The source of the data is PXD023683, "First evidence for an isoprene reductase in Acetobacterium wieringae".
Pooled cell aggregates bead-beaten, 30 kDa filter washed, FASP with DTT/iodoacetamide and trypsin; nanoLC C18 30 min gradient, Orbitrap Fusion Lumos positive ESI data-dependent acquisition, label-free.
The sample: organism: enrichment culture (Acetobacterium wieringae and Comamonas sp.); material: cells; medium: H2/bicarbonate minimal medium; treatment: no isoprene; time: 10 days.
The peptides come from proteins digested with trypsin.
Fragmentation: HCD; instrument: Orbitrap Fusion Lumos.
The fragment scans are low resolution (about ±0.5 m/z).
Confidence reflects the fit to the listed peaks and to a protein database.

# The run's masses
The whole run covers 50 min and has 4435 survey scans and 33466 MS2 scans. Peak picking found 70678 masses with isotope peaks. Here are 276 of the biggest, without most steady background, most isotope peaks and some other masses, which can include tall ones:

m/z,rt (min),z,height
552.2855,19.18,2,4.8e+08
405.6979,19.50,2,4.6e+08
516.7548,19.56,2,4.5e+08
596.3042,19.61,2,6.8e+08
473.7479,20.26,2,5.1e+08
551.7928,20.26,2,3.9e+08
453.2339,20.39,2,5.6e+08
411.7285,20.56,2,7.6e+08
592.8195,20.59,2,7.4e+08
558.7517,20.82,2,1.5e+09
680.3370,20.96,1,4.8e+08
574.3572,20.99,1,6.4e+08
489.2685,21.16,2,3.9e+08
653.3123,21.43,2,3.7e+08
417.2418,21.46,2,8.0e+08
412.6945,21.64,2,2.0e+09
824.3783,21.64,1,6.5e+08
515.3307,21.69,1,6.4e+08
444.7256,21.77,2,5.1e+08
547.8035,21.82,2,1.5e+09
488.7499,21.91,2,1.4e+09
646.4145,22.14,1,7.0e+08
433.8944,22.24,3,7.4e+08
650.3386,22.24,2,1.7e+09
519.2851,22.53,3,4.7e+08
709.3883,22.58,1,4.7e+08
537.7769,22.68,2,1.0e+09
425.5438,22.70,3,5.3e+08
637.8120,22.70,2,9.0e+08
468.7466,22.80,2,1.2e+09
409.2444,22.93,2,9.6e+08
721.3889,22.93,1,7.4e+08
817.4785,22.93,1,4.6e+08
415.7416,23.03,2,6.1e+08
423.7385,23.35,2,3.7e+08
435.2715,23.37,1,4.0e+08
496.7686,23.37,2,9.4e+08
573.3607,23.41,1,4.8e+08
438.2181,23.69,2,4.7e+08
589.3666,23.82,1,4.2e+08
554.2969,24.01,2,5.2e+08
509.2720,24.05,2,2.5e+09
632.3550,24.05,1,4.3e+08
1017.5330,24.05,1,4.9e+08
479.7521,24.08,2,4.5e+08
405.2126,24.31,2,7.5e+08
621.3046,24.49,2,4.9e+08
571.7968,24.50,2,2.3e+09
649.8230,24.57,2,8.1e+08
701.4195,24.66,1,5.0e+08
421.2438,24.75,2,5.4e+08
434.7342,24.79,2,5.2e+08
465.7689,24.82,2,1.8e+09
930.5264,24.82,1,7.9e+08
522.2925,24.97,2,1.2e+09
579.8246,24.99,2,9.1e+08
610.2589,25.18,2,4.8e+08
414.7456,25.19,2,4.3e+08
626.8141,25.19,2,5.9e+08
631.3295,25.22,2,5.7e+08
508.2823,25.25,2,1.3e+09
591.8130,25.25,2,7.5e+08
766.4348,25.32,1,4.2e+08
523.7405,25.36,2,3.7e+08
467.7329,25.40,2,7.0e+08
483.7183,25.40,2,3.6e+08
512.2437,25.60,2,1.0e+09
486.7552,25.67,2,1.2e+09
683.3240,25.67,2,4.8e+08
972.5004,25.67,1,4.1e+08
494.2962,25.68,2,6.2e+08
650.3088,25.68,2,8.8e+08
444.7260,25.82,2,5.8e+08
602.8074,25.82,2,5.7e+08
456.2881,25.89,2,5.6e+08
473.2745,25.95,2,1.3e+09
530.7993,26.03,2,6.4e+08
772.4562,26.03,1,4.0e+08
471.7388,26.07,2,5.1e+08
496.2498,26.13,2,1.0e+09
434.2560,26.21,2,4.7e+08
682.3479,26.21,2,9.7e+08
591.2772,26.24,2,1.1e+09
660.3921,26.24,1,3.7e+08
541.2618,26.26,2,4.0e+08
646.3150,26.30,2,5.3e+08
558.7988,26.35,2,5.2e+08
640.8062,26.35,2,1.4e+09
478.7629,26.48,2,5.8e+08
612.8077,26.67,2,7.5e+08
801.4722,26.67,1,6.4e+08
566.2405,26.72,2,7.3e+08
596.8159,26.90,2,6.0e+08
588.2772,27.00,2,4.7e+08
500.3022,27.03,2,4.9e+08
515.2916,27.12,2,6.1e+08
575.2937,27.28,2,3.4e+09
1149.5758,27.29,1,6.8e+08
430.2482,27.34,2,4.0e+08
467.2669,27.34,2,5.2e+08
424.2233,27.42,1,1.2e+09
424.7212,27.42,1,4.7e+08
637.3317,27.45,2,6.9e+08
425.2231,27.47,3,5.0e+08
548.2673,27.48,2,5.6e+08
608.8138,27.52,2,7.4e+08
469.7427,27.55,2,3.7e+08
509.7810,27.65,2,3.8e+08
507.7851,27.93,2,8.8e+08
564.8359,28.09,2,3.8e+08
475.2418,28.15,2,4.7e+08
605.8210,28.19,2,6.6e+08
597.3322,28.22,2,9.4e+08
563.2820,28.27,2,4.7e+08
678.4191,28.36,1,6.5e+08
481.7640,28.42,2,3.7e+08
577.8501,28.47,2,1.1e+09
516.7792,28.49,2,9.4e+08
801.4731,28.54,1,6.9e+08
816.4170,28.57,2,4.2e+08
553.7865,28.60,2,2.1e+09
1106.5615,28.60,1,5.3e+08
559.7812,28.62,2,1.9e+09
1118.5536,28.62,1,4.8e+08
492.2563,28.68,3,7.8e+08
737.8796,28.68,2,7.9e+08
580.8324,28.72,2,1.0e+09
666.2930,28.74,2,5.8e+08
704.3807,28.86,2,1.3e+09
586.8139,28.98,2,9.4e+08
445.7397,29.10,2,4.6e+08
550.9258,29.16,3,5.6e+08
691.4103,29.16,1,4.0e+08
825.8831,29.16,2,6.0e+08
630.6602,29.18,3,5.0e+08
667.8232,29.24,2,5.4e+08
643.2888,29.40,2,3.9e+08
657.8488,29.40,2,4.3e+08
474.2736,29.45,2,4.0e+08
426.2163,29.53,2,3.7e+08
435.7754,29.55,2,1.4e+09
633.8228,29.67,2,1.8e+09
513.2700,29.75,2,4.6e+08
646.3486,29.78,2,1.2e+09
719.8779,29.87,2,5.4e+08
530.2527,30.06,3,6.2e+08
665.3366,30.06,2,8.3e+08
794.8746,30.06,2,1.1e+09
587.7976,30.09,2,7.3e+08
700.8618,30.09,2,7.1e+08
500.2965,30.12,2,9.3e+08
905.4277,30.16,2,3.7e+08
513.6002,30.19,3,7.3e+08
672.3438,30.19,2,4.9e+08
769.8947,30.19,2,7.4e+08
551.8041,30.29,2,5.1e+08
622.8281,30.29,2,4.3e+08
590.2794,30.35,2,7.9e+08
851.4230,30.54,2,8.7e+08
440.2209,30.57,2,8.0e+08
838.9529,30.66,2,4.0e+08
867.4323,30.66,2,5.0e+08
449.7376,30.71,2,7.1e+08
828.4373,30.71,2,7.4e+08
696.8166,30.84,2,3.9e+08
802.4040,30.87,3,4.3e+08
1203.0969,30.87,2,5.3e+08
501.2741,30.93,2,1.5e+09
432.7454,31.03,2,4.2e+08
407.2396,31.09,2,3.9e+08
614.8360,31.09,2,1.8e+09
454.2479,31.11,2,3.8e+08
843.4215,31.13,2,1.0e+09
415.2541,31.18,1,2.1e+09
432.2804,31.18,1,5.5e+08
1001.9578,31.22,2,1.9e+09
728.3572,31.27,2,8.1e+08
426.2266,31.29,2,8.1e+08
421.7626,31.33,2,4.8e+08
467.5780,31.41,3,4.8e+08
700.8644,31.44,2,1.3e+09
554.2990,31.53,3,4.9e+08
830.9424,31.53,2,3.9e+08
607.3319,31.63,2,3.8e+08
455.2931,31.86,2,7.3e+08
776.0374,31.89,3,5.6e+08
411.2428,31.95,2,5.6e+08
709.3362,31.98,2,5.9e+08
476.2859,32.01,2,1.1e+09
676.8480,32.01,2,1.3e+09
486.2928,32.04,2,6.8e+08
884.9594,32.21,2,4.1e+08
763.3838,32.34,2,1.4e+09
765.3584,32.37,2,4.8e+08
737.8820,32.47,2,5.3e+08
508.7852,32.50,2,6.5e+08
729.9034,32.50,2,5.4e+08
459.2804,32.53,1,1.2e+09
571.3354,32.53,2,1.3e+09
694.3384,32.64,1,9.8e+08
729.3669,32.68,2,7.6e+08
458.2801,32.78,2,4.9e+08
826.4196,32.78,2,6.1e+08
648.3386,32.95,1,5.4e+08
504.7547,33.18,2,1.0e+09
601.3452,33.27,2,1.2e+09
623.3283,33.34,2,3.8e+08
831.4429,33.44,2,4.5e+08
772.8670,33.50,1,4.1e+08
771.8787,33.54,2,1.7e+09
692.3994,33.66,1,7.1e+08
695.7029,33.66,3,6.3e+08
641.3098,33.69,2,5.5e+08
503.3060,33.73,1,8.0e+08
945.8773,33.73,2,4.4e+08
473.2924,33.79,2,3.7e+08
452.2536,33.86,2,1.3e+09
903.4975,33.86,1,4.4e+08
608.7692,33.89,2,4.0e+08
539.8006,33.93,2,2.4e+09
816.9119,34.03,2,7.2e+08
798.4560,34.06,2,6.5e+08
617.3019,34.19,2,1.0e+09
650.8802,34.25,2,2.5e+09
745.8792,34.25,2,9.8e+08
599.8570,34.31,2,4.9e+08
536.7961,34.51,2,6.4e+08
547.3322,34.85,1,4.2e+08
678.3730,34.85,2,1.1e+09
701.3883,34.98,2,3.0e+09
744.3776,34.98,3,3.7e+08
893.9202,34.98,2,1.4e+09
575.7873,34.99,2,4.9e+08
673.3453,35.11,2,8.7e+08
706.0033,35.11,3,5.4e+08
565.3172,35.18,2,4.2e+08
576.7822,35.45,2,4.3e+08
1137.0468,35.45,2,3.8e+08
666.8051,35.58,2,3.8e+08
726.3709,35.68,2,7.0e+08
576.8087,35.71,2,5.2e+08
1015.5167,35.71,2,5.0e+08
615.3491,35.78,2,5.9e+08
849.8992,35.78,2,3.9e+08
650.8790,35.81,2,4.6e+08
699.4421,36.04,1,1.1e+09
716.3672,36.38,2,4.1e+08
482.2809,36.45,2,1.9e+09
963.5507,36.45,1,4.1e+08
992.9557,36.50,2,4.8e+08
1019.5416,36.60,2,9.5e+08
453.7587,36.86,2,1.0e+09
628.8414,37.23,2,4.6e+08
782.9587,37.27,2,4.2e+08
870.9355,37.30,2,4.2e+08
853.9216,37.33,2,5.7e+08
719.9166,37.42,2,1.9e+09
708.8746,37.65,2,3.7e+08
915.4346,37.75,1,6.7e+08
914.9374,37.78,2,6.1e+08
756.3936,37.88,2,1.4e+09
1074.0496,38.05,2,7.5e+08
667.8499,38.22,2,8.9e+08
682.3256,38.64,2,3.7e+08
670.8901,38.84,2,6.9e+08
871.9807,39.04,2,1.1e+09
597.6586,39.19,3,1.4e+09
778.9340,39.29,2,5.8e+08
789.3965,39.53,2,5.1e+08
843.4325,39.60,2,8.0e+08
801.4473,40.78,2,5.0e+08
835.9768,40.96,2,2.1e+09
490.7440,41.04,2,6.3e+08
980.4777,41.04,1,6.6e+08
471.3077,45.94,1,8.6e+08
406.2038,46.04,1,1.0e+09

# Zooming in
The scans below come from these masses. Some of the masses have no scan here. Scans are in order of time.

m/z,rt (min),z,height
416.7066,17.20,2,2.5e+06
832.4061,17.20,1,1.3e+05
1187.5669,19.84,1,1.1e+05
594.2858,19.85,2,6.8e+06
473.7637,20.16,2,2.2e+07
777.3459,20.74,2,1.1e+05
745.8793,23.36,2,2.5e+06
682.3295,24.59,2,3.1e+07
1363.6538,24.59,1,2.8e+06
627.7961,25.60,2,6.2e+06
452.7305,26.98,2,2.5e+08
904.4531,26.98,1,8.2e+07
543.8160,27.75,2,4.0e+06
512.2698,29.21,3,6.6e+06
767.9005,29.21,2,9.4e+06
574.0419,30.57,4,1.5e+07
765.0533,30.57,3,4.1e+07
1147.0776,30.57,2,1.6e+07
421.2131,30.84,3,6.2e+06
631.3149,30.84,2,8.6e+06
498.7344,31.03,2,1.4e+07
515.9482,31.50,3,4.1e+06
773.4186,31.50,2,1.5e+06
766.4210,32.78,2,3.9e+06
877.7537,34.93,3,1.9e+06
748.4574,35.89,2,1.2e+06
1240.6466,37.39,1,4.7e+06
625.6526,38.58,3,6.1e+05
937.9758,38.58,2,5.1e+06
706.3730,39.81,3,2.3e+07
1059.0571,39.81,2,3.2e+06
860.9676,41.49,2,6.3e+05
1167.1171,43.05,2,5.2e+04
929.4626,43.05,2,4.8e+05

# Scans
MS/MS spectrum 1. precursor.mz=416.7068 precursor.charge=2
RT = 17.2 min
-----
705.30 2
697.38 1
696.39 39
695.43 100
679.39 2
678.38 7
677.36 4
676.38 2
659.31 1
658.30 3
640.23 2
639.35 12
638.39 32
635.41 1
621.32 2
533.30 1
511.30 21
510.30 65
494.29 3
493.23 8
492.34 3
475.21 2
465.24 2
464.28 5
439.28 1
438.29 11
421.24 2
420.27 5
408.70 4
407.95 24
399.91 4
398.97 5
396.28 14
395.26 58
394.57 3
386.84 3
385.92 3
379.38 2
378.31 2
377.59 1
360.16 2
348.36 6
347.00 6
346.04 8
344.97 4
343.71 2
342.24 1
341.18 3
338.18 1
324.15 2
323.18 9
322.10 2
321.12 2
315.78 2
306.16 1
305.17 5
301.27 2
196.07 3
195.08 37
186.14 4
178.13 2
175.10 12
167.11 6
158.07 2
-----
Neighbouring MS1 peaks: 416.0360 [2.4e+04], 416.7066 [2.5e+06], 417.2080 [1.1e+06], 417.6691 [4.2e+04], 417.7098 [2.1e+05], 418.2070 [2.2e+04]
Proposed peptide: HGKN(deam)GYR
ID confidence: 99%
Explained peaks:
167.11: a(2)
175.10: y(1)
195.08: b(2)
305.17: b(3)-H2O
323.18: b(3)
348.36: y(6)++
378.31: y(3)-NH3
395.26: y(3)
396.28: y(3) iso1
407.95: precursor-H2O++
420.27: b(4)-H2O
438.29: b(4)
439.28: b(4) iso1
493.23: y(4)-NH3
494.29: y(4)-NH3 iso1
510.30: y(4)
511.30: y(4) iso1
621.32: y(5)-NH3
638.39: y(5)
639.35: y(5) iso1
658.30: b(6)
659.31: b(6) iso1
677.36: y(6)-H2O
678.38: y(6)-NH3
679.39: y(6)-NH3 iso1
695.43: y(6)
696.39: y(6) iso1

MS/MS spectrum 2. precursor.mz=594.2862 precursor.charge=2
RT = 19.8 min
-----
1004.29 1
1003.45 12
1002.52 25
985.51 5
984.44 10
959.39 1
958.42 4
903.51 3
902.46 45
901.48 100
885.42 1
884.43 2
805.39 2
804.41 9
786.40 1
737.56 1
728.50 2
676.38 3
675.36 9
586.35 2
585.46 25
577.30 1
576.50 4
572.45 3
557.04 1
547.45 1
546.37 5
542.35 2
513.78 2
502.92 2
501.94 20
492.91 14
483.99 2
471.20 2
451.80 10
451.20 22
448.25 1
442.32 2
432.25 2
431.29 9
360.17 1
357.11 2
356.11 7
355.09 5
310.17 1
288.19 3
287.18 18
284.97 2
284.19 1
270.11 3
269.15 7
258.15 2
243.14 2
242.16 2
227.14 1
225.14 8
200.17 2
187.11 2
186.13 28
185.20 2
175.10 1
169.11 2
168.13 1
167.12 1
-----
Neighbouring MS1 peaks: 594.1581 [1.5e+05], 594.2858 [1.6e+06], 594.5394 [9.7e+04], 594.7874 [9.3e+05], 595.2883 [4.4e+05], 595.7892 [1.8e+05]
Proposed peptide: GKTPEEDAANR
ID confidence: 99%
Explained peaks:
186.13: b(2)
269.15: b(3)-H2O
287.18: b(3)
431.29: y(4)
432.25: y(4) iso1
451.20: y(8)++
492.91: y(9)-H2O++
501.94: y(9)++
546.37: y(5)
547.45: y(5) iso1
585.46: precursor-H2O++
675.36: y(6)
676.38: y(6) iso1
804.41: y(7)
805.39: y(7) iso1
884.43: y(8)-NH3
885.42: y(8)-NH3 iso1
901.48: y(8)
902.46: y(8) iso1
984.44: y(9)-H2O
1002.52: y(9)
1003.45: y(9) iso1

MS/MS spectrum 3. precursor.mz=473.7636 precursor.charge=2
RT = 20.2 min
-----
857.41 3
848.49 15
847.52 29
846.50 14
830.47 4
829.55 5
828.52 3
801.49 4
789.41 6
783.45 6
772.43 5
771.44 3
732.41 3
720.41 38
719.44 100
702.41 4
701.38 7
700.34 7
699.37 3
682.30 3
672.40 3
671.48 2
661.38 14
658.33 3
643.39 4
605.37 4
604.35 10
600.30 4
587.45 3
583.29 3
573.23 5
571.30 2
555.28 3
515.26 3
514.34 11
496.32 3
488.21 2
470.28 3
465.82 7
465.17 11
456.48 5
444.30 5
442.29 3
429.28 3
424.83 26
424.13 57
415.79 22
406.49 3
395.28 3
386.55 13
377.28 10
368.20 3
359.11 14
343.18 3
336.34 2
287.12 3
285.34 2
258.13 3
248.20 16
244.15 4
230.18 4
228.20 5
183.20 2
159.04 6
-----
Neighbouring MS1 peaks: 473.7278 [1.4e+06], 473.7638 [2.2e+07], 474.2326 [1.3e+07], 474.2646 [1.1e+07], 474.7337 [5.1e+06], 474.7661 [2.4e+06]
Proposed peptide: VKDENITK
ID confidence: 70%
Explained peaks:
228.20: b(2)
230.18: y(2)-H2O
248.20: y(2)
424.13: y(7)++
604.35: y(5)
605.37: y(5) iso1
682.30: b(6)-NH3
699.37: b(6)
719.44: y(6)
720.41: y(6) iso1
783.45: b(7)-NH3
829.55: y(7)-H2O
847.52: y(7)
848.49: y(7) iso1

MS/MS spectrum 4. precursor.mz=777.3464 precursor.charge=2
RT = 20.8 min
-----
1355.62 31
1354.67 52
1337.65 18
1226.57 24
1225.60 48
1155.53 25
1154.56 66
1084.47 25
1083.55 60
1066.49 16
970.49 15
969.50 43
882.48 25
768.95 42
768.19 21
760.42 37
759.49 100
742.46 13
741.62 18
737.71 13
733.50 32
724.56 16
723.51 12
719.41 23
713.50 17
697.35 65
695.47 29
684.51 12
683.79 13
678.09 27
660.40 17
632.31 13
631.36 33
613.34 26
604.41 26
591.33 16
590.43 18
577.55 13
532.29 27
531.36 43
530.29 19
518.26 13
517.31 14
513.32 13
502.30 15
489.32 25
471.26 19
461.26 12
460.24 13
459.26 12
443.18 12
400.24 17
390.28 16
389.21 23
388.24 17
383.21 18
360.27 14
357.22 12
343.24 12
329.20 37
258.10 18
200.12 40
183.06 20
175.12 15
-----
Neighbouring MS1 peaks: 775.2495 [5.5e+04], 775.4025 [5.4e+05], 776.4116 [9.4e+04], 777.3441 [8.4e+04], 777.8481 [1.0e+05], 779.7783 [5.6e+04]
Proposed peptide: AQEAANSYDDEGRK
ID confidence: 99%
Explained peaks:
183.06: b(2)-NH3
200.12: b(2)
329.20: b(3)
343.24: y(3)-NH3
360.27: y(3)
383.21: b(4)-NH3
400.24: b(4)
471.26: b(5)
489.32: y(4)
604.41: y(5)
613.34: y(11)++
678.09: y(12)++
719.41: y(6)
882.48: y(7)
969.50: y(8)
970.49: y(8) iso1
1066.49: y(9)-NH3
1083.55: y(9)
1084.47: y(9) iso1
1154.56: y(10)
1155.53: y(10) iso1
1225.60: y(11)
1226.57: y(11) iso1
1337.65: y(12)-NH3
1354.67: y(12)
1355.62: y(12) iso1

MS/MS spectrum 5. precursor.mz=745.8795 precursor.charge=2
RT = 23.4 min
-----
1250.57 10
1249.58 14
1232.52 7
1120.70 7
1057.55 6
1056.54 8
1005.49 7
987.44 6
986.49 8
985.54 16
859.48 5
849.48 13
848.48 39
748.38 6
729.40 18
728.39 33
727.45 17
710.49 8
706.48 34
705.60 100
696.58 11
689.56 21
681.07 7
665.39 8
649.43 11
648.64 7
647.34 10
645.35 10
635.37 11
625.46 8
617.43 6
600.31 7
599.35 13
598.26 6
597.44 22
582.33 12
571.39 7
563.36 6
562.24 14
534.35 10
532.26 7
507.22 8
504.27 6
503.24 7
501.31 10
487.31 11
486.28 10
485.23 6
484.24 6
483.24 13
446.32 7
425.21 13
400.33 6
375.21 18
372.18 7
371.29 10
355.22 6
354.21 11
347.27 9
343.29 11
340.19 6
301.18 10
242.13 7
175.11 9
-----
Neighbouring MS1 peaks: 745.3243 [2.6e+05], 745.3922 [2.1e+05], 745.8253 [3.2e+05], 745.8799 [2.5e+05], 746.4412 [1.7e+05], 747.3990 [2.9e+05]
Proposed peptide: LKEDEQIKDNMK
ID confidence: 99%
Explained peaks:
242.13: b(2)
343.29: a(3)
354.21: b(3)-NH3
371.29: b(3)
486.28: b(4)
503.24: y(8)++
507.22: y(4)
597.44: b(5)-H2O
617.43: y(5)-H2O
625.46: y(10)++
635.37: y(5)
689.56: y(11)++
748.38: y(6)
859.48: y(7)-NH3
1005.49: y(8)
1120.70: y(9)
1232.52: y(10)-NH3
1249.58: y(10)
1250.57: y(10) iso1

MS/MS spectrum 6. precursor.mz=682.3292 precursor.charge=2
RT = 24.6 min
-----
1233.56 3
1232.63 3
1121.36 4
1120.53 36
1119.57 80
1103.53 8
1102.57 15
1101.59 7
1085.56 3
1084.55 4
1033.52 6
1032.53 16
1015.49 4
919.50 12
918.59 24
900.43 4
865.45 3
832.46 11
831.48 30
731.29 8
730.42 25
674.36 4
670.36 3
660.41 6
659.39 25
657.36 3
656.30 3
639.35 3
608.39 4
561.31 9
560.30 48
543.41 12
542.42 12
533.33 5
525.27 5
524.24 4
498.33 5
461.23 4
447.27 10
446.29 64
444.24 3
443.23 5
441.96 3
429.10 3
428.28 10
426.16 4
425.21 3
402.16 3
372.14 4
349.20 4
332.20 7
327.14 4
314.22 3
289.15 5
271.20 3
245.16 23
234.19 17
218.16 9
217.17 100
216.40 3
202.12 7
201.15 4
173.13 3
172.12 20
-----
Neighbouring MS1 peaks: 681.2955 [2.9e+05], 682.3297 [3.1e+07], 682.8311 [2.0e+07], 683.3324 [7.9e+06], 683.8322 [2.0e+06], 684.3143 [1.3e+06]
Proposed peptide: MISNSTAVNPDSK
ID confidence: 99%
Explained peaks:
217.17: a(2)
234.19: y(2)
245.16: b(2)
314.22: b(3)-H2O
349.20: y(3)
428.28: b(4)-H2O or y(4)-H2O
446.29: y(4) or b(4)
533.33: b(5)
560.30: y(5)
561.31: y(5) iso1
659.39: y(6)
660.41: y(6) iso1
730.42: y(7)
731.29: y(7) iso1
831.48: y(8)
832.46: y(8) iso1
918.59: y(9)
919.50: y(9) iso1
1032.53: y(10)
1033.52: y(10) iso1
1101.59: y(11)-H2O
1102.57: y(11)-NH3 or a(11)
1119.57: y(11)
1120.53: y(11) iso1
1232.63: y(12)
1233.56: y(12) iso1

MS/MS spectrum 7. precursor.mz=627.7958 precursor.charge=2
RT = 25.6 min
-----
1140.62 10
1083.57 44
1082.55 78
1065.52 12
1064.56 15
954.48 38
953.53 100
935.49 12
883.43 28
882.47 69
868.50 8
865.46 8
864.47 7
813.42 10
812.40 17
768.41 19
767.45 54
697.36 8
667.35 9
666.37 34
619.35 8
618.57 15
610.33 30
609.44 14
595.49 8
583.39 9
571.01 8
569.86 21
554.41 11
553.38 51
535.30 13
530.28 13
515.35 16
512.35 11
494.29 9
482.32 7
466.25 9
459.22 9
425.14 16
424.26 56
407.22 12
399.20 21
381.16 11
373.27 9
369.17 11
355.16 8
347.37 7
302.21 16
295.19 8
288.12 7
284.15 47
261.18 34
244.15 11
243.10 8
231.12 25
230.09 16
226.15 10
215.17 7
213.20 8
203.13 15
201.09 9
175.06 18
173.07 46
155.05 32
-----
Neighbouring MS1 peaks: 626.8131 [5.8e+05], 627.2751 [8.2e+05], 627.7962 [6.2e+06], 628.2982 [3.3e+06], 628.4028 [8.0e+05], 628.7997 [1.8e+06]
Proposed peptide: ATEADTLEYNK
ID confidence: 99%
Explained peaks:
155.05: b(2)-H2O
173.07: b(2)
243.10: y(2)-H2O
244.15: y(2)-NH3
261.18: y(2)
284.15: b(3)-H2O
302.21: b(3)
355.16: b(4)-H2O
373.27: b(4)
407.22: y(3)-NH3
424.26: y(3)
425.14: y(3) iso1
535.30: y(4)-H2O
553.38: y(4)
554.41: y(4) iso1
666.37: y(5)
667.35: y(5) iso1
767.45: y(6)
768.41: y(6) iso1
864.47: y(7)-H2O
865.46: y(7)-NH3
882.47: y(7)
883.43: y(7) iso1
935.49: y(8)-H2O
953.53: y(8)
954.48: y(8) iso1
1064.56: y(9)-H2O
1082.55: y(9)
1083.57: y(9) iso1

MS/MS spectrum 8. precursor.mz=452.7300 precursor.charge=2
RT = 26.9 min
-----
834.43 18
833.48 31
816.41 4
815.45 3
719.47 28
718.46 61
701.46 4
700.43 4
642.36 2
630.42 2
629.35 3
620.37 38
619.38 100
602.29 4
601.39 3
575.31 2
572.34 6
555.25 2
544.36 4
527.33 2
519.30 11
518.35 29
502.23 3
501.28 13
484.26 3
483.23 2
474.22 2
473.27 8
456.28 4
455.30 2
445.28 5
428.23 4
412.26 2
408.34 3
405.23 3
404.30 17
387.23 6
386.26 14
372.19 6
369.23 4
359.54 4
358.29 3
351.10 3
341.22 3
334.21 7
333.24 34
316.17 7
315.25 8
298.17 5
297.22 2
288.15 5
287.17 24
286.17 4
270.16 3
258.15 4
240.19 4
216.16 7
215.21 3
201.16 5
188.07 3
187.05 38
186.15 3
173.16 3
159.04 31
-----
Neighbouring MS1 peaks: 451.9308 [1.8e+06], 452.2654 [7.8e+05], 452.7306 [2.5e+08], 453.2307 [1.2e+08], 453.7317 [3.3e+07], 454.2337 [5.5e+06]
Proposed peptide: ADVTNAWK
ID confidence: 99%
Explained peaks:
187.05: b(2)
258.15: a(3)
286.17: b(3)
315.25: y(2)-H2O
333.24: y(2)
369.23: b(4)-H2O
386.26: y(3)-H2O
404.30: y(3)
405.23: y(3) iso1
473.27: a(5)
483.23: b(5)-H2O
484.26: b(5)-NH3
501.28: b(5)
502.23: b(5) iso1
518.35: y(4)
519.30: y(4) iso1
544.36: a(6)
555.25: b(6)-NH3
572.34: b(6)
601.39: y(5)-H2O
619.38: y(5)
620.37: y(5) iso1
700.43: y(6)-H2O
718.46: y(6)
719.47: y(6) iso1
815.45: y(7)-H2O
816.41: y(7)-NH3
833.48: y(7)
834.43: y(7) iso1

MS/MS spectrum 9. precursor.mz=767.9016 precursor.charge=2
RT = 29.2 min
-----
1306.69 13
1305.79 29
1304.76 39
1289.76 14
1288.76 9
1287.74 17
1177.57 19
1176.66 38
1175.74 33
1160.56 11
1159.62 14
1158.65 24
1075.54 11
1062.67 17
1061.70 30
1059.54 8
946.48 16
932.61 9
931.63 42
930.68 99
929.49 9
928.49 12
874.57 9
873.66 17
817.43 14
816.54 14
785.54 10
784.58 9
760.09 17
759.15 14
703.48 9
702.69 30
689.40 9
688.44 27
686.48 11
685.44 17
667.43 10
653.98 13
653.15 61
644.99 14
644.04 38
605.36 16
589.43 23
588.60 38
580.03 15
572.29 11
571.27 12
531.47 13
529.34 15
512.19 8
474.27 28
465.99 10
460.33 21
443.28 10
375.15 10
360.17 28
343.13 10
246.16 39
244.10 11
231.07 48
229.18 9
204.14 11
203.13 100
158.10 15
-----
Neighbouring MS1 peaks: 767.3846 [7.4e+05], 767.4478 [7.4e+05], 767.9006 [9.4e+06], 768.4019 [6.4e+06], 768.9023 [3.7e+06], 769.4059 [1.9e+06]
Proposed peptide: MVENMGGKVETIVK
ID confidence: 99%
Explained peaks:
203.13: a(2)
229.18: y(2)-NH3
231.07: b(2)
246.16: y(2)
360.17: b(3)
443.28: y(4)-NH3
460.33: y(4)
465.99: y(9)++
474.27: b(4)
531.47: y(10)++
588.60: y(11)++
605.36: b(5)
653.15: y(12)++
688.44: y(6)
689.40: y(6) iso1
702.69: y(13)++
759.15: precursor-H2O++
816.54: y(7)
873.66: y(8)
874.57: y(8) iso1
928.49: b(9)-H2O
930.68: y(9)
931.63: y(9) iso1
946.48: b(9)
1061.70: y(10)
1062.67: y(10) iso1
1075.54: b(10)
1158.65: b(11)-H2O or y(11)-NH3
1175.74: y(11)
1176.66: b(11)
1177.57: b(11) iso1
1287.74: y(12)-NH3
1288.76: y(12)-NH3 iso1
1289.76: b(12)
1304.76: y(12)
1305.79: y(12) iso1

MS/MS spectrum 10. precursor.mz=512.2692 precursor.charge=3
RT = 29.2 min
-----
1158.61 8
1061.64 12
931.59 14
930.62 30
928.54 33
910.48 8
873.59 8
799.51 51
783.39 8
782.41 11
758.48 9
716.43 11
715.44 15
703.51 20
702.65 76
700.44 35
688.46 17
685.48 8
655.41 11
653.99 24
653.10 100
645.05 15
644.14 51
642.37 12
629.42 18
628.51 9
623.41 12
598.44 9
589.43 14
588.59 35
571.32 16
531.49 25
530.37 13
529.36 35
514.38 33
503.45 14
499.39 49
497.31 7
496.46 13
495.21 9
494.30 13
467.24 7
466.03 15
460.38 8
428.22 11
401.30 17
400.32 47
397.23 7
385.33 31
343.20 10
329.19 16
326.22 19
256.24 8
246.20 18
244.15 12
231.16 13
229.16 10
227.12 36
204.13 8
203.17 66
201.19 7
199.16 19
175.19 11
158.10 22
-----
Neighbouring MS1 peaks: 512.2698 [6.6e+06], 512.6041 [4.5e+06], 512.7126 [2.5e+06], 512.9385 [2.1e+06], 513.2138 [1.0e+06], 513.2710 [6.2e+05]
The same neutral mass as scan 9, at another charge and at about the same time. The peaks in common include that scan's y(8), y(9), y(9)++, y(10), y(10)++, y(11)++, y(12)++ and y(13)++.
Proposed peptide: MVENMGGKVETIVK
ID confidence: 99%
Explained peaks:
203.17: a(2)
229.16: y(2)-NH3
231.16: b(2)
246.20: y(2)
460.38: y(4)
466.03: y(9)++
529.36: b(10)-H2O++
531.49: y(10)++
571.32: y(5)-H2O
588.59: y(11)++
653.10: y(12)++
688.46: y(6)
702.65: y(13)++
873.59: y(8)
930.62: y(9)
931.59: y(9) iso1
1061.64: y(10)
1158.61: b(11)-H2O or y(11)-NH3

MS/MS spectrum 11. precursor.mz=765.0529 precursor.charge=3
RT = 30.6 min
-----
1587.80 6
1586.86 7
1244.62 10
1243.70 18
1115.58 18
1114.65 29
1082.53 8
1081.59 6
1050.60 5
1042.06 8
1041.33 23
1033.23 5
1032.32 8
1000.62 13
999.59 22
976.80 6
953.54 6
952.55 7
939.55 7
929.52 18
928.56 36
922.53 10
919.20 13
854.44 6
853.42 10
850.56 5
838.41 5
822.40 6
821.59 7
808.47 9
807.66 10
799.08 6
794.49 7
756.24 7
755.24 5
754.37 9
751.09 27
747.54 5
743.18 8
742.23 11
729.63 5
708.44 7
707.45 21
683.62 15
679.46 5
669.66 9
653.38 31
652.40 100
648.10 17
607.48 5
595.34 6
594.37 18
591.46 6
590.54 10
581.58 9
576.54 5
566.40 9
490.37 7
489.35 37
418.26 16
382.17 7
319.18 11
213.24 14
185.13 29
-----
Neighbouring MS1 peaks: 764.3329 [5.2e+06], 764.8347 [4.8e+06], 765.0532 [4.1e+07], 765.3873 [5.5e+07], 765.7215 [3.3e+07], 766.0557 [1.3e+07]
Proposed peptide: LVEDHITNKEDAYIYAVGSR
ID confidence: 99%
Explained peaks:
213.24: b(2)
319.18: y(3)
418.26: y(4)
489.35: y(5)
490.37: y(5) iso1
566.40: a(5)
581.58: b(10)-H2O++
590.54: b(10)++
594.37: b(5)
595.34: b(5) iso1
648.10: b(11)++
652.40: y(6)
653.38: y(6) iso1
679.46: a(6)
683.62: b(12)++
707.45: b(6)
708.44: b(6) iso1
747.54: y(7)-H2O
821.59: b(14)++
850.56: y(15)++
919.20: y(16)++
922.53: b(8)
928.56: y(8)
929.52: y(8) iso1
976.80: y(17)++
999.59: y(9)
1000.62: y(9) iso1
1041.33: y(18)++
1050.60: b(9)
1081.59: y(19)-H2O++
1114.65: y(10)
1115.58: y(10) iso1
1243.70: y(11)
1244.62: y(11) iso1
1586.86: y(14)
1587.80: y(14) iso1

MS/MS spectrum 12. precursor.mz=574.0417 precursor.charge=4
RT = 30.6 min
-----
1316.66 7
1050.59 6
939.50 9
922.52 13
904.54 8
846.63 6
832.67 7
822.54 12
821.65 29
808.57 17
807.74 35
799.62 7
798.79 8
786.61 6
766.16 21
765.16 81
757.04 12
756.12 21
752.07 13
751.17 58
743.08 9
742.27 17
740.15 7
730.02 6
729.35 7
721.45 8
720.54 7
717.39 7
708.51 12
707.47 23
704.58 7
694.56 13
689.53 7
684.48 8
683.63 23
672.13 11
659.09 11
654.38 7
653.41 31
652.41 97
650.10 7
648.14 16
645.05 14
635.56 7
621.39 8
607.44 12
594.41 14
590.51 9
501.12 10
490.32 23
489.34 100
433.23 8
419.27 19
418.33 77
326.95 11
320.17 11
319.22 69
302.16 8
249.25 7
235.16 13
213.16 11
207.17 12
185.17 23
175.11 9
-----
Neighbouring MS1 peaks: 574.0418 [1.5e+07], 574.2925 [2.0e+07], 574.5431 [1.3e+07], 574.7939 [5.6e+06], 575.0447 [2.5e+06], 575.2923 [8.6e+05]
Same neutral mass as scan 11, at another charge and at about the same time. The peaks in common include scan 11's b(10)++, b(11)++, b(12)++, b(14)++, y(3), y(4), y(5) and y(6).
Proposed peptide: LVEDHITNKEDAYIYAVGSR
ID confidence: 99%
Explained peaks:
175.11: y(1)
185.17: a(2)
213.16: b(2)
302.16: y(3)-NH3
319.22: y(3)
326.95: y(6)++
418.33: y(4)
419.27: y(4) iso1
489.34: y(5)
490.32: y(5) iso1
590.51: b(10)++
594.41: b(5)
648.14: b(11)++
652.41: y(6)
653.41: y(6) iso1
659.09: b(17)+++
683.63: b(12)++
689.53: b(6)-H2O
694.56: y(18)+++
707.47: b(6)
708.51: b(6) iso1
756.12: b(13)-H2O++
765.16: b(13)++
821.65: b(14)++
904.54: b(8)-H2O
922.52: b(8)
1050.59: b(9)

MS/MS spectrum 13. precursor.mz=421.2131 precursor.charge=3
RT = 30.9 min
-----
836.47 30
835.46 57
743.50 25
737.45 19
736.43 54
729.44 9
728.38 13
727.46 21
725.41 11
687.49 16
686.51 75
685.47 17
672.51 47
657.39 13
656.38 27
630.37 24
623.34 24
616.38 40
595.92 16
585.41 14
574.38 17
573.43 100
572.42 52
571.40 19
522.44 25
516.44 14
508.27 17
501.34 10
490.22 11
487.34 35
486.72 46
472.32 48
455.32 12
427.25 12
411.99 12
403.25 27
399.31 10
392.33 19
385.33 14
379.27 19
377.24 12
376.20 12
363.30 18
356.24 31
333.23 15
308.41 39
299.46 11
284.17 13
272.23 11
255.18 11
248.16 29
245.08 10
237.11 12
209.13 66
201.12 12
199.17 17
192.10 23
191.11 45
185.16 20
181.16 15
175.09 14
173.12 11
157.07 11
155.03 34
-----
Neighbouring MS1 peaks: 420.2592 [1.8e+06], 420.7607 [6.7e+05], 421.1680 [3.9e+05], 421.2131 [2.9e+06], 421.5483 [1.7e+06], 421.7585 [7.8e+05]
Proposed peptide: AFAHVIDEMTK
ID confidence: 99%
Explained peaks:
191.11: a(2)
201.12: b(2)-H2O
248.16: y(2)
272.23: b(3)-H2O
379.27: y(3)
427.25: b(4)
486.72: y(8)++
508.27: y(4)
522.44: y(9)++
595.92: y(10)++
623.34: y(5)
736.43: y(6)
737.45: y(6) iso1
835.46: y(7)
836.47: y(7) iso1

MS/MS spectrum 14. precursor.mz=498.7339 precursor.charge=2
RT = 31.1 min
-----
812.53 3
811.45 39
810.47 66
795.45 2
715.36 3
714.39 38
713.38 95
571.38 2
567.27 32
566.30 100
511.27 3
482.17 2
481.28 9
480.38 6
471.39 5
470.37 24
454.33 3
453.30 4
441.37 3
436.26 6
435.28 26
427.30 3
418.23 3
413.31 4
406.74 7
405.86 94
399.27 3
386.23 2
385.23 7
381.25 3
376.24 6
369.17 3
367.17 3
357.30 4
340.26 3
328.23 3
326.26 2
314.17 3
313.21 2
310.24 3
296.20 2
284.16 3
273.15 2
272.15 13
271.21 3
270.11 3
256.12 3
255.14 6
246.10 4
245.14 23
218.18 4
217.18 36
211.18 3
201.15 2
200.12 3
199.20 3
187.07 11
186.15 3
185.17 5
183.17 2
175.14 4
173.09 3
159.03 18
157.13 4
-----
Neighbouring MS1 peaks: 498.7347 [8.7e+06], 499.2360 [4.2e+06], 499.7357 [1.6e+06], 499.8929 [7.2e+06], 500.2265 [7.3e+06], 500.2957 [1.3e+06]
Proposed peptide: GEPFMYPR
ID confidence: 99%
Explained peaks:
157.13: y(1)-H2O
159.03: a(2)
175.14: y(1)
187.07: b(2)
255.14: y(2)-NH3
272.15: y(2)
284.16: b(3)
405.86: y(6)++
413.31: b(4)-H2O
418.23: y(3)-NH3
435.28: y(3)
436.26: y(3) iso1
470.37: y(7)++
566.30: y(4)
567.27: y(4) iso1
713.38: y(5)
714.39: y(5) iso1
810.47: y(6)
811.45: y(6) iso1

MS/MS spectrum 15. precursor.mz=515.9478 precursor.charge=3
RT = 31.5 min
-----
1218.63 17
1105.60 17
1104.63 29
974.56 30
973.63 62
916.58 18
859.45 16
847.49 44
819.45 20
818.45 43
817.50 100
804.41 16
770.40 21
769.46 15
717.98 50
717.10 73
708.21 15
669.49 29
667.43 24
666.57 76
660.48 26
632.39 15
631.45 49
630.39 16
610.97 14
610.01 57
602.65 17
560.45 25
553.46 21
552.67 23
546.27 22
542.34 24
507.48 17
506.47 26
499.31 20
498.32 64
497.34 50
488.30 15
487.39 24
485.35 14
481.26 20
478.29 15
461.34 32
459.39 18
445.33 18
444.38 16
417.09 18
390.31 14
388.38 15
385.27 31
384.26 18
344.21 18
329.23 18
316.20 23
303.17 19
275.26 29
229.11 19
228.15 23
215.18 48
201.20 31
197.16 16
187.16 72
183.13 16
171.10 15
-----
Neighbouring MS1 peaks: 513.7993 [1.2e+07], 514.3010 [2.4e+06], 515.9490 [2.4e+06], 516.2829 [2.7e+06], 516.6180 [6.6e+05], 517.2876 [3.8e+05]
Proposed peptide: ITLNMGVGEAVADKK
ID confidence: 99%
Explained peaks:
187.16: a(2)
197.16: b(2)-H2O
215.18: b(2)
275.26: y(2)
390.31: y(3)
461.34: y(4)
478.29: y(10)-H2O++ or y(14)+++
487.39: y(10)++
560.45: y(5)
610.01: y(12)++
630.39: b(6)
631.45: y(6)
632.39: y(6) iso1
666.57: y(13)++
717.10: y(14)++
769.46: b(8)-NH3
817.50: y(8)
818.45: y(8) iso1
916.58: y(9)
973.63: y(10)
974.56: y(10) iso1
1104.63: y(11)
1105.60: y(11) iso1
1218.63: y(12)

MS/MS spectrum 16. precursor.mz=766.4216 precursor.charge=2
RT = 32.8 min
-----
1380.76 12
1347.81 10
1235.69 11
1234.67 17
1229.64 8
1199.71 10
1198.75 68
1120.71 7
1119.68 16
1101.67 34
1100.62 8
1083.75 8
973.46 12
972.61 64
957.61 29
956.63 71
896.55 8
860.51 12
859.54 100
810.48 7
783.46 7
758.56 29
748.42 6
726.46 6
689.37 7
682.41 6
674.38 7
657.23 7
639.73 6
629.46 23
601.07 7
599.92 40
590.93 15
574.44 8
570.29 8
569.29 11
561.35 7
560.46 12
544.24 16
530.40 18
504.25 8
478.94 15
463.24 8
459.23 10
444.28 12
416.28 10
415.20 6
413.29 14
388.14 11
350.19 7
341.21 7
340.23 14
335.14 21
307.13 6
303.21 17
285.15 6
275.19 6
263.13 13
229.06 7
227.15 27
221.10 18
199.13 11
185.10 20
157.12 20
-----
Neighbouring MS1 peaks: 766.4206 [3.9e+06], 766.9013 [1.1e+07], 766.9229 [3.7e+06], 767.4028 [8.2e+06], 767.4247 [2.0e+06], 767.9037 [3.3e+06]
Proposed peptide: AILDYPAVDADLKK
ID confidence: 99%
Explained peaks:
157.12: a(2)
185.10: b(2)
275.19: y(2)
413.29: b(4)
478.94: y(9)++
560.46: y(10)++
574.44: y(5)
674.38: y(12)++
689.37: y(6)
726.46: b(7)-H2O
859.54: y(8)
860.51: y(8) iso1
956.63: y(9)
957.61: y(9) iso1
1101.67: y(10)-H2O
1119.68: y(10)
1120.71: y(10) iso1
1229.64: a(12)
1234.67: y(11)
1235.69: y(11) iso1
1347.81: y(12)

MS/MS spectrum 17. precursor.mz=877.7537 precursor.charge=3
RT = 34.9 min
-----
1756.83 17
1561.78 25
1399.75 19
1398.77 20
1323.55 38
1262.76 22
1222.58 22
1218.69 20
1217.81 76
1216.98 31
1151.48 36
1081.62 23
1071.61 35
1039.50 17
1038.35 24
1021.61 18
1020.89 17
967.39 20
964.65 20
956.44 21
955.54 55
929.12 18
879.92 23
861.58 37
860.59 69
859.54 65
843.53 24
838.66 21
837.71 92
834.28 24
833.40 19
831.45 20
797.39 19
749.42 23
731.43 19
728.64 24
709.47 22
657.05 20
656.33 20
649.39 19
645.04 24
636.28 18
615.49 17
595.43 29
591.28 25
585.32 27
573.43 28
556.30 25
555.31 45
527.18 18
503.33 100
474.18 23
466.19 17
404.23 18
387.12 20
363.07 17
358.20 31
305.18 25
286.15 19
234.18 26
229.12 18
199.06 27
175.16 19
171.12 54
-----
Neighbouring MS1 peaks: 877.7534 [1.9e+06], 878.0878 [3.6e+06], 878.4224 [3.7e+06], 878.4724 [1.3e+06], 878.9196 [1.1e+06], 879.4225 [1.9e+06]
Proposed peptide: VVGGDYLATGHYSQIDFVNEQYR
ID confidence: 99%
Explained peaks:
171.12: a(2)
175.16: y(1)
199.06: b(2)
466.19: y(3)
591.28: b(6)
595.43: y(4)
656.33: y(10)++
709.47: y(5)
929.12: y(15)++
955.54: y(7)
956.44: y(7) iso1
964.65: y(16)++
1020.89: y(17)++
1216.98: y(21)++
1398.77: y(11)
1399.75: y(11) iso1
1561.78: y(12) or b(15)

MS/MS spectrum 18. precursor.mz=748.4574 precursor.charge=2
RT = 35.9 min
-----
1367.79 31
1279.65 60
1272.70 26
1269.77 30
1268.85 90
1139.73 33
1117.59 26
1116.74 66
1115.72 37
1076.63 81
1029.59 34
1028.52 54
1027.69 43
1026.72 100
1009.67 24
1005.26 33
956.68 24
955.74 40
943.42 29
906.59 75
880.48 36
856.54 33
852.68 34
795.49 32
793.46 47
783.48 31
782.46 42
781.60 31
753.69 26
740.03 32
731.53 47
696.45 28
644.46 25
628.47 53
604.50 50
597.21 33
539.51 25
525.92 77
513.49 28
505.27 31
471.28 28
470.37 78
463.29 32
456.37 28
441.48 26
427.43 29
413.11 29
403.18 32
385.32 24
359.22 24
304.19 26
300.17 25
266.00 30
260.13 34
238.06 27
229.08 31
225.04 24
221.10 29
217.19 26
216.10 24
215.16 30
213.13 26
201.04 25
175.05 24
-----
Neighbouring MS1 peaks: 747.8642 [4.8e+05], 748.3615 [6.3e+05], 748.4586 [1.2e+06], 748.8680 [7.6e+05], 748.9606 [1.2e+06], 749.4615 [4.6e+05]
Proposed peptide: KVEIAVIDGTPLLK
ID confidence: 99%
Explained peaks:
260.13: y(2)
463.29: b(9)++
470.37: y(4) or b(4)
513.49: a(5)
628.47: y(6)
753.69: b(7)
856.54: y(8)
955.74: y(9)
956.68: y(9) iso1
1009.67: b(10)-NH3 or y(10)-NH3
1026.72: y(10)
1027.69: y(10) iso1
1139.73: y(11)
1268.85: y(12)
1269.77: y(12) iso1
1367.79: y(13)

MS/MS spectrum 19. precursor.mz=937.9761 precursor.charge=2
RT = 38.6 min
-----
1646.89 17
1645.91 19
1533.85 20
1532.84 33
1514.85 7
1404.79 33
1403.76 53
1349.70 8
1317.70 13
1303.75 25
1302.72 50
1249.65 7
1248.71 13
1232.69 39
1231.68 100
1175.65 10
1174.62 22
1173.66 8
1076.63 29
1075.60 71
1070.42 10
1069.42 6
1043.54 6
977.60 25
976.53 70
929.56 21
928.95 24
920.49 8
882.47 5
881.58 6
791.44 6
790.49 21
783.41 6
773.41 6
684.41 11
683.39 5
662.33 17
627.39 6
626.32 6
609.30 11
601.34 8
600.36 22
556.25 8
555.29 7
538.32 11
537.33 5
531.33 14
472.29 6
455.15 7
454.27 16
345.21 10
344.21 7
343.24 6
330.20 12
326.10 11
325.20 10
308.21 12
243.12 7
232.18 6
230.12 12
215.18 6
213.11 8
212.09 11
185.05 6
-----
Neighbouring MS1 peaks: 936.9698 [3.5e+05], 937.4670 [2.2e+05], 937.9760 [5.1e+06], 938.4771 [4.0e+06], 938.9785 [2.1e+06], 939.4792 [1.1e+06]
Proposed peptide: QTLETAGVVWQMGELGR
ID confidence: 99%
Explained peaks:
212.09: b(2)-H2O
215.18: y(2)-NH3
230.12: b(2)
232.18: y(2)
325.20: b(3)-H2O
326.10: b(3)-NH3
343.24: b(3)
345.21: y(3)
454.27: b(4)-H2O
472.29: b(4)
531.33: y(5)
538.32: y(9)++
555.29: b(5)-H2O
556.25: b(5)-NH3
626.32: b(6)-H2O
627.39: b(6)-NH3
662.33: y(6)
683.39: b(7)-H2O
684.41: b(7)-NH3
773.41: y(7)-NH3
783.41: b(8)-NH3
790.49: y(7)
791.44: y(7) iso1
881.58: b(9)-H2O
928.95: precursor-H2O++
976.53: y(8)
977.60: y(8) iso1
1075.60: y(9)
1076.63: y(9) iso1
1174.62: y(10)
1175.65: y(10) iso1
1231.68: y(11)
1232.69: y(11) iso1
1302.72: y(12)
1303.75: y(12) iso1
1403.76: y(13)
1404.79: y(13) iso1
1514.85: y(14)-H2O
1532.84: y(14)
1533.85: y(14) iso1
1645.91: y(15)
1646.89: y(15) iso1

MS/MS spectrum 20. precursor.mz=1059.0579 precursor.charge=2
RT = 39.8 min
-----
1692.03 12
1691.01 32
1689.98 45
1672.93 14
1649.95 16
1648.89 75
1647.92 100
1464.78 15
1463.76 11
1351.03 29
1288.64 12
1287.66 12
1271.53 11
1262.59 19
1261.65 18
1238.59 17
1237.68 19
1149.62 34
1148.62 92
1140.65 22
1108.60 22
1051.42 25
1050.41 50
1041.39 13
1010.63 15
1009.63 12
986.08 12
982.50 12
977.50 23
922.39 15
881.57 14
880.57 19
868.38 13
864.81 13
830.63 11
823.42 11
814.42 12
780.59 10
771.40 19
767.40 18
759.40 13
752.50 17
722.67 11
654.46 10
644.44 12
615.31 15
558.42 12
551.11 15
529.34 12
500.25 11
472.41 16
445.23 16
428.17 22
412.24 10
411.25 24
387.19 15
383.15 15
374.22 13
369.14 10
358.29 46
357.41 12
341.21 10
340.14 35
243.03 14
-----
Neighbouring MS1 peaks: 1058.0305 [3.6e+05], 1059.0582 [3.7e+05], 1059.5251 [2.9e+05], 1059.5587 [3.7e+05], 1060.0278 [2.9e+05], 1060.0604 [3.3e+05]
Proposed peptide: KGQNPELIEMFNTGLANLK
ID confidence: 99%
Explained peaks:
374.22: y(3)
411.25: b(4)-NH3
428.17: b(4)
445.23: y(4)
558.42: y(5)
615.31: y(6)
644.44: b(11)++
654.46: b(6)
767.40: b(7)
780.59: b(14)++
830.63: y(8)
880.57: b(8)
977.50: y(9)
986.08: b(18)++ or y(18)-H2O++
1009.63: b(9)
1050.41: precursor-H2O++
1108.60: y(10)
1140.65: b(10)
1237.68: y(11)
1238.59: y(11) iso1
1287.66: b(11)
1463.76: y(13)
1672.93: b(15)
1689.98: y(15)
1691.01: y(15) iso1

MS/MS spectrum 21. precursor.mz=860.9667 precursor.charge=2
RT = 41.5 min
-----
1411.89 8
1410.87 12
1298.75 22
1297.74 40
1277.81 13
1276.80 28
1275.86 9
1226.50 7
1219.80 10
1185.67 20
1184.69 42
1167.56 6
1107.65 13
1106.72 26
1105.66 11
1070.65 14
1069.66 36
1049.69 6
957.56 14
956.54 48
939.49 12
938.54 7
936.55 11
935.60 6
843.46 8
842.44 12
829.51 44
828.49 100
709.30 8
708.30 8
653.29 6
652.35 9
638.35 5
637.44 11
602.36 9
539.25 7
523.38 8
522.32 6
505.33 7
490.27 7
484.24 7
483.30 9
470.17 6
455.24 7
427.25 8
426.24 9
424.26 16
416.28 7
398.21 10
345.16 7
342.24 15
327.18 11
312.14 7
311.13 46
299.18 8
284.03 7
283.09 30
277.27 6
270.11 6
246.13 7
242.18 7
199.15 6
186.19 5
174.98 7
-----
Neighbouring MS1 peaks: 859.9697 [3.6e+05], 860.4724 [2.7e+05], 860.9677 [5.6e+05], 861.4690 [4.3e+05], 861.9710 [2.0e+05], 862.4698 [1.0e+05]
Proposed peptide: FYILDLQPENSLIR
ID confidence: 99%
Explained peaks:
283.09: a(2)
311.13: b(2)
424.26: b(3)
602.36: y(5)
652.35: b(5)
828.49: y(7)
829.51: y(7) iso1
938.54: y(8)-H2O
939.49: y(8)-NH3
956.54: y(8)
957.56: y(8) iso1
1069.66: y(9)
1070.65: y(9) iso1
1167.56: y(10)-NH3
1184.69: y(10)
1185.67: y(10) iso1
1297.74: y(11)
1298.75: y(11) iso1
1410.87: y(12)
1411.89: y(12) iso1

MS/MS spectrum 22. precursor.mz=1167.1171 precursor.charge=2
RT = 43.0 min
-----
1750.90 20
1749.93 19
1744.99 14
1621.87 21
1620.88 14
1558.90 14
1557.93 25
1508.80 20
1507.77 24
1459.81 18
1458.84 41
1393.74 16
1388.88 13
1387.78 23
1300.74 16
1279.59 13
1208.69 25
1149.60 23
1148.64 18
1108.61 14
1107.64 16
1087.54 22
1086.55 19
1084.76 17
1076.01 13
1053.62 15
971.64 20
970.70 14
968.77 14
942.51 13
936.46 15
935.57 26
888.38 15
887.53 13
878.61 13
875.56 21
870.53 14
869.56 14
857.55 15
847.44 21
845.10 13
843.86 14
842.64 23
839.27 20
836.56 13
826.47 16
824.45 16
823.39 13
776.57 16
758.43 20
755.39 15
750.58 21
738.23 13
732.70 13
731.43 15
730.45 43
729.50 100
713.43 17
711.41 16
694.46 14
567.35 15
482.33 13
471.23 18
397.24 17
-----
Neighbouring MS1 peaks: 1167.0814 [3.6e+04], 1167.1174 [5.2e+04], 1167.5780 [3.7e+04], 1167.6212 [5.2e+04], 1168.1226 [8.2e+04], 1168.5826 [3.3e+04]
Proposed peptide: YDTPIWVASSELEIPGTIITK
ID confidence: 90%
Explained peaks:
694.46: y(13)++
729.50: y(7)
730.45: y(7) iso1
758.43: b(6)-H2O
842.64: y(8)
847.44: a(7)
857.55: b(7)-H2O
875.56: b(7)
971.64: y(9)
1084.76: y(10)
1300.74: y(12)
1387.78: y(13)
1388.88: y(13) iso1
1458.84: y(14)
1459.81: y(14) iso1
1557.93: y(15)
1558.90: y(15) iso1

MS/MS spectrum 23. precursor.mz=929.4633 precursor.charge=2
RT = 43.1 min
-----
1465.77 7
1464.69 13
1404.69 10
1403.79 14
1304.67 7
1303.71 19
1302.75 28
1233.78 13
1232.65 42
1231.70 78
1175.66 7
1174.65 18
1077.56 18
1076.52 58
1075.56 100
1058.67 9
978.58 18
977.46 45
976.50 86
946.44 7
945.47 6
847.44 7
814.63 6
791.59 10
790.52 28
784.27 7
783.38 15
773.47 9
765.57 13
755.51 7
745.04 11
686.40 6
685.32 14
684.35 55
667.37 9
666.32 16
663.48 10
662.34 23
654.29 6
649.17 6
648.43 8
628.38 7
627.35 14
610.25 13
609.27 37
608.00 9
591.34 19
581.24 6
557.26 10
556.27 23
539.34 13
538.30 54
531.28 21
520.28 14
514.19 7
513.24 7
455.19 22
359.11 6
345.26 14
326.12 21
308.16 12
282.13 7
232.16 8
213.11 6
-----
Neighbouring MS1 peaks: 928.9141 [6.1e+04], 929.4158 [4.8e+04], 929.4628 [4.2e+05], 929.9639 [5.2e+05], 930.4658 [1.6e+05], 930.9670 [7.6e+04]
Compared with scan 19, this peptide measures about 17.03 Da lighter. The peaks in common include scan 19's y(6), y(7), y(8), y(9), y(10), y(11), y(12) and y(13). Shifted by that mass: scan 19's b(2) to 213.11, b(3) to 326.12, b(4) to 455.19.
Proposed peptide: (pyro)-QTLETAGVVWQMGELGR
ID confidence: 99%
Explained peaks:
213.11: b(2)
232.16: y(2)
308.16: b(3)-H2O
326.12: b(3)
345.26: y(3)
455.19: b(4)
513.24: y(5)-H2O
531.28: y(5)
538.30: b(5)-H2O or y(9)++
556.27: b(5)
557.26: b(5) iso1
609.27: b(6)-H2O
627.35: b(6)
628.38: b(6) iso1
662.34: y(6)
663.48: y(6) iso1
666.32: b(7)-H2O
684.35: b(7)
685.32: b(7) iso1
755.51: a(8)
773.47: y(7)-NH3
783.38: b(8)
784.27: b(8) iso1
790.52: y(7)
791.59: y(7) iso1
814.63: y(15)-H2O++
976.50: y(8)
977.46: y(8) iso1
1075.56: y(9)
1076.52: y(9) iso1
1174.65: y(10)
1175.66: y(10) iso1
1231.70: y(11)
1232.65: y(11) iso1
1302.75: y(12)
1303.71: y(12) iso1
1403.79: y(13)
1404.69: y(13) iso1

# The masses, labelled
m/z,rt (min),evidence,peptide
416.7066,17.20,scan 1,HGKN(deam)GYR
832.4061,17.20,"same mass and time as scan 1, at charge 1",HGKN(deam)GYR
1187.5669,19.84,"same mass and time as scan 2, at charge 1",GKTPEEDAANR
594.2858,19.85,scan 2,GKTPEEDAANR
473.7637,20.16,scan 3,VKDENITK (uncertain)
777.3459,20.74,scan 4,AQEAANSYDDEGRK
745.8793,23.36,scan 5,LKEDEQIKDNMK
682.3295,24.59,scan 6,MISNSTAVNPDSK
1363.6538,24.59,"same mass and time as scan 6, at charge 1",MISNSTAVNPDSK
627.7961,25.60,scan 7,ATEADTLEYNK
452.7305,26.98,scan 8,ADVTNAWK
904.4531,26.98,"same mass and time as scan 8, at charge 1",ADVTNAWK
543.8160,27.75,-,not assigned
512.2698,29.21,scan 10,MVENMGGKVETIVK
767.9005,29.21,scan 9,MVENMGGKVETIVK
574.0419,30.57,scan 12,LVEDHITNKEDAYIYAVGSR
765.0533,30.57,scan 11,LVEDHITNKEDAYIYAVGSR
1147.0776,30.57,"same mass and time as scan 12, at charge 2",LVEDHITNKEDAYIYAVGSR
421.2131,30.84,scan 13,AFAHVIDEMTK
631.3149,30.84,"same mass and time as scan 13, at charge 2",AFAHVIDEMTK
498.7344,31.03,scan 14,GEPFMYPR
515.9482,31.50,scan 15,ITLNMGVGEAVADKK
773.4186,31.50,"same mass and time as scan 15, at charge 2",ITLNMGVGEAVADKK
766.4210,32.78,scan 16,AILDYPAVDADLKK
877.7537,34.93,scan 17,VVGGDYLATGHYSQIDFVNEQYR
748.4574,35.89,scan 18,KVEIAVIDGTPLLK
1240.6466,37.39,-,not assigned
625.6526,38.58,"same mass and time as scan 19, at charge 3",QTLETAGVVWQMGELGR
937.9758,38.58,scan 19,QTLETAGVVWQMGELGR
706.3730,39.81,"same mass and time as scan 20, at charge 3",KGQNPELIEMFNTGLANLK
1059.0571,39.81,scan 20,KGQNPELIEMFNTGLANLK
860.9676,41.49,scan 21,FYILDLQPENSLIR
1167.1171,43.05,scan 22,YDTPIWVASSELEIPGTIITK
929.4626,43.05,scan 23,(pyro)-QTLETAGVVWQMGELGR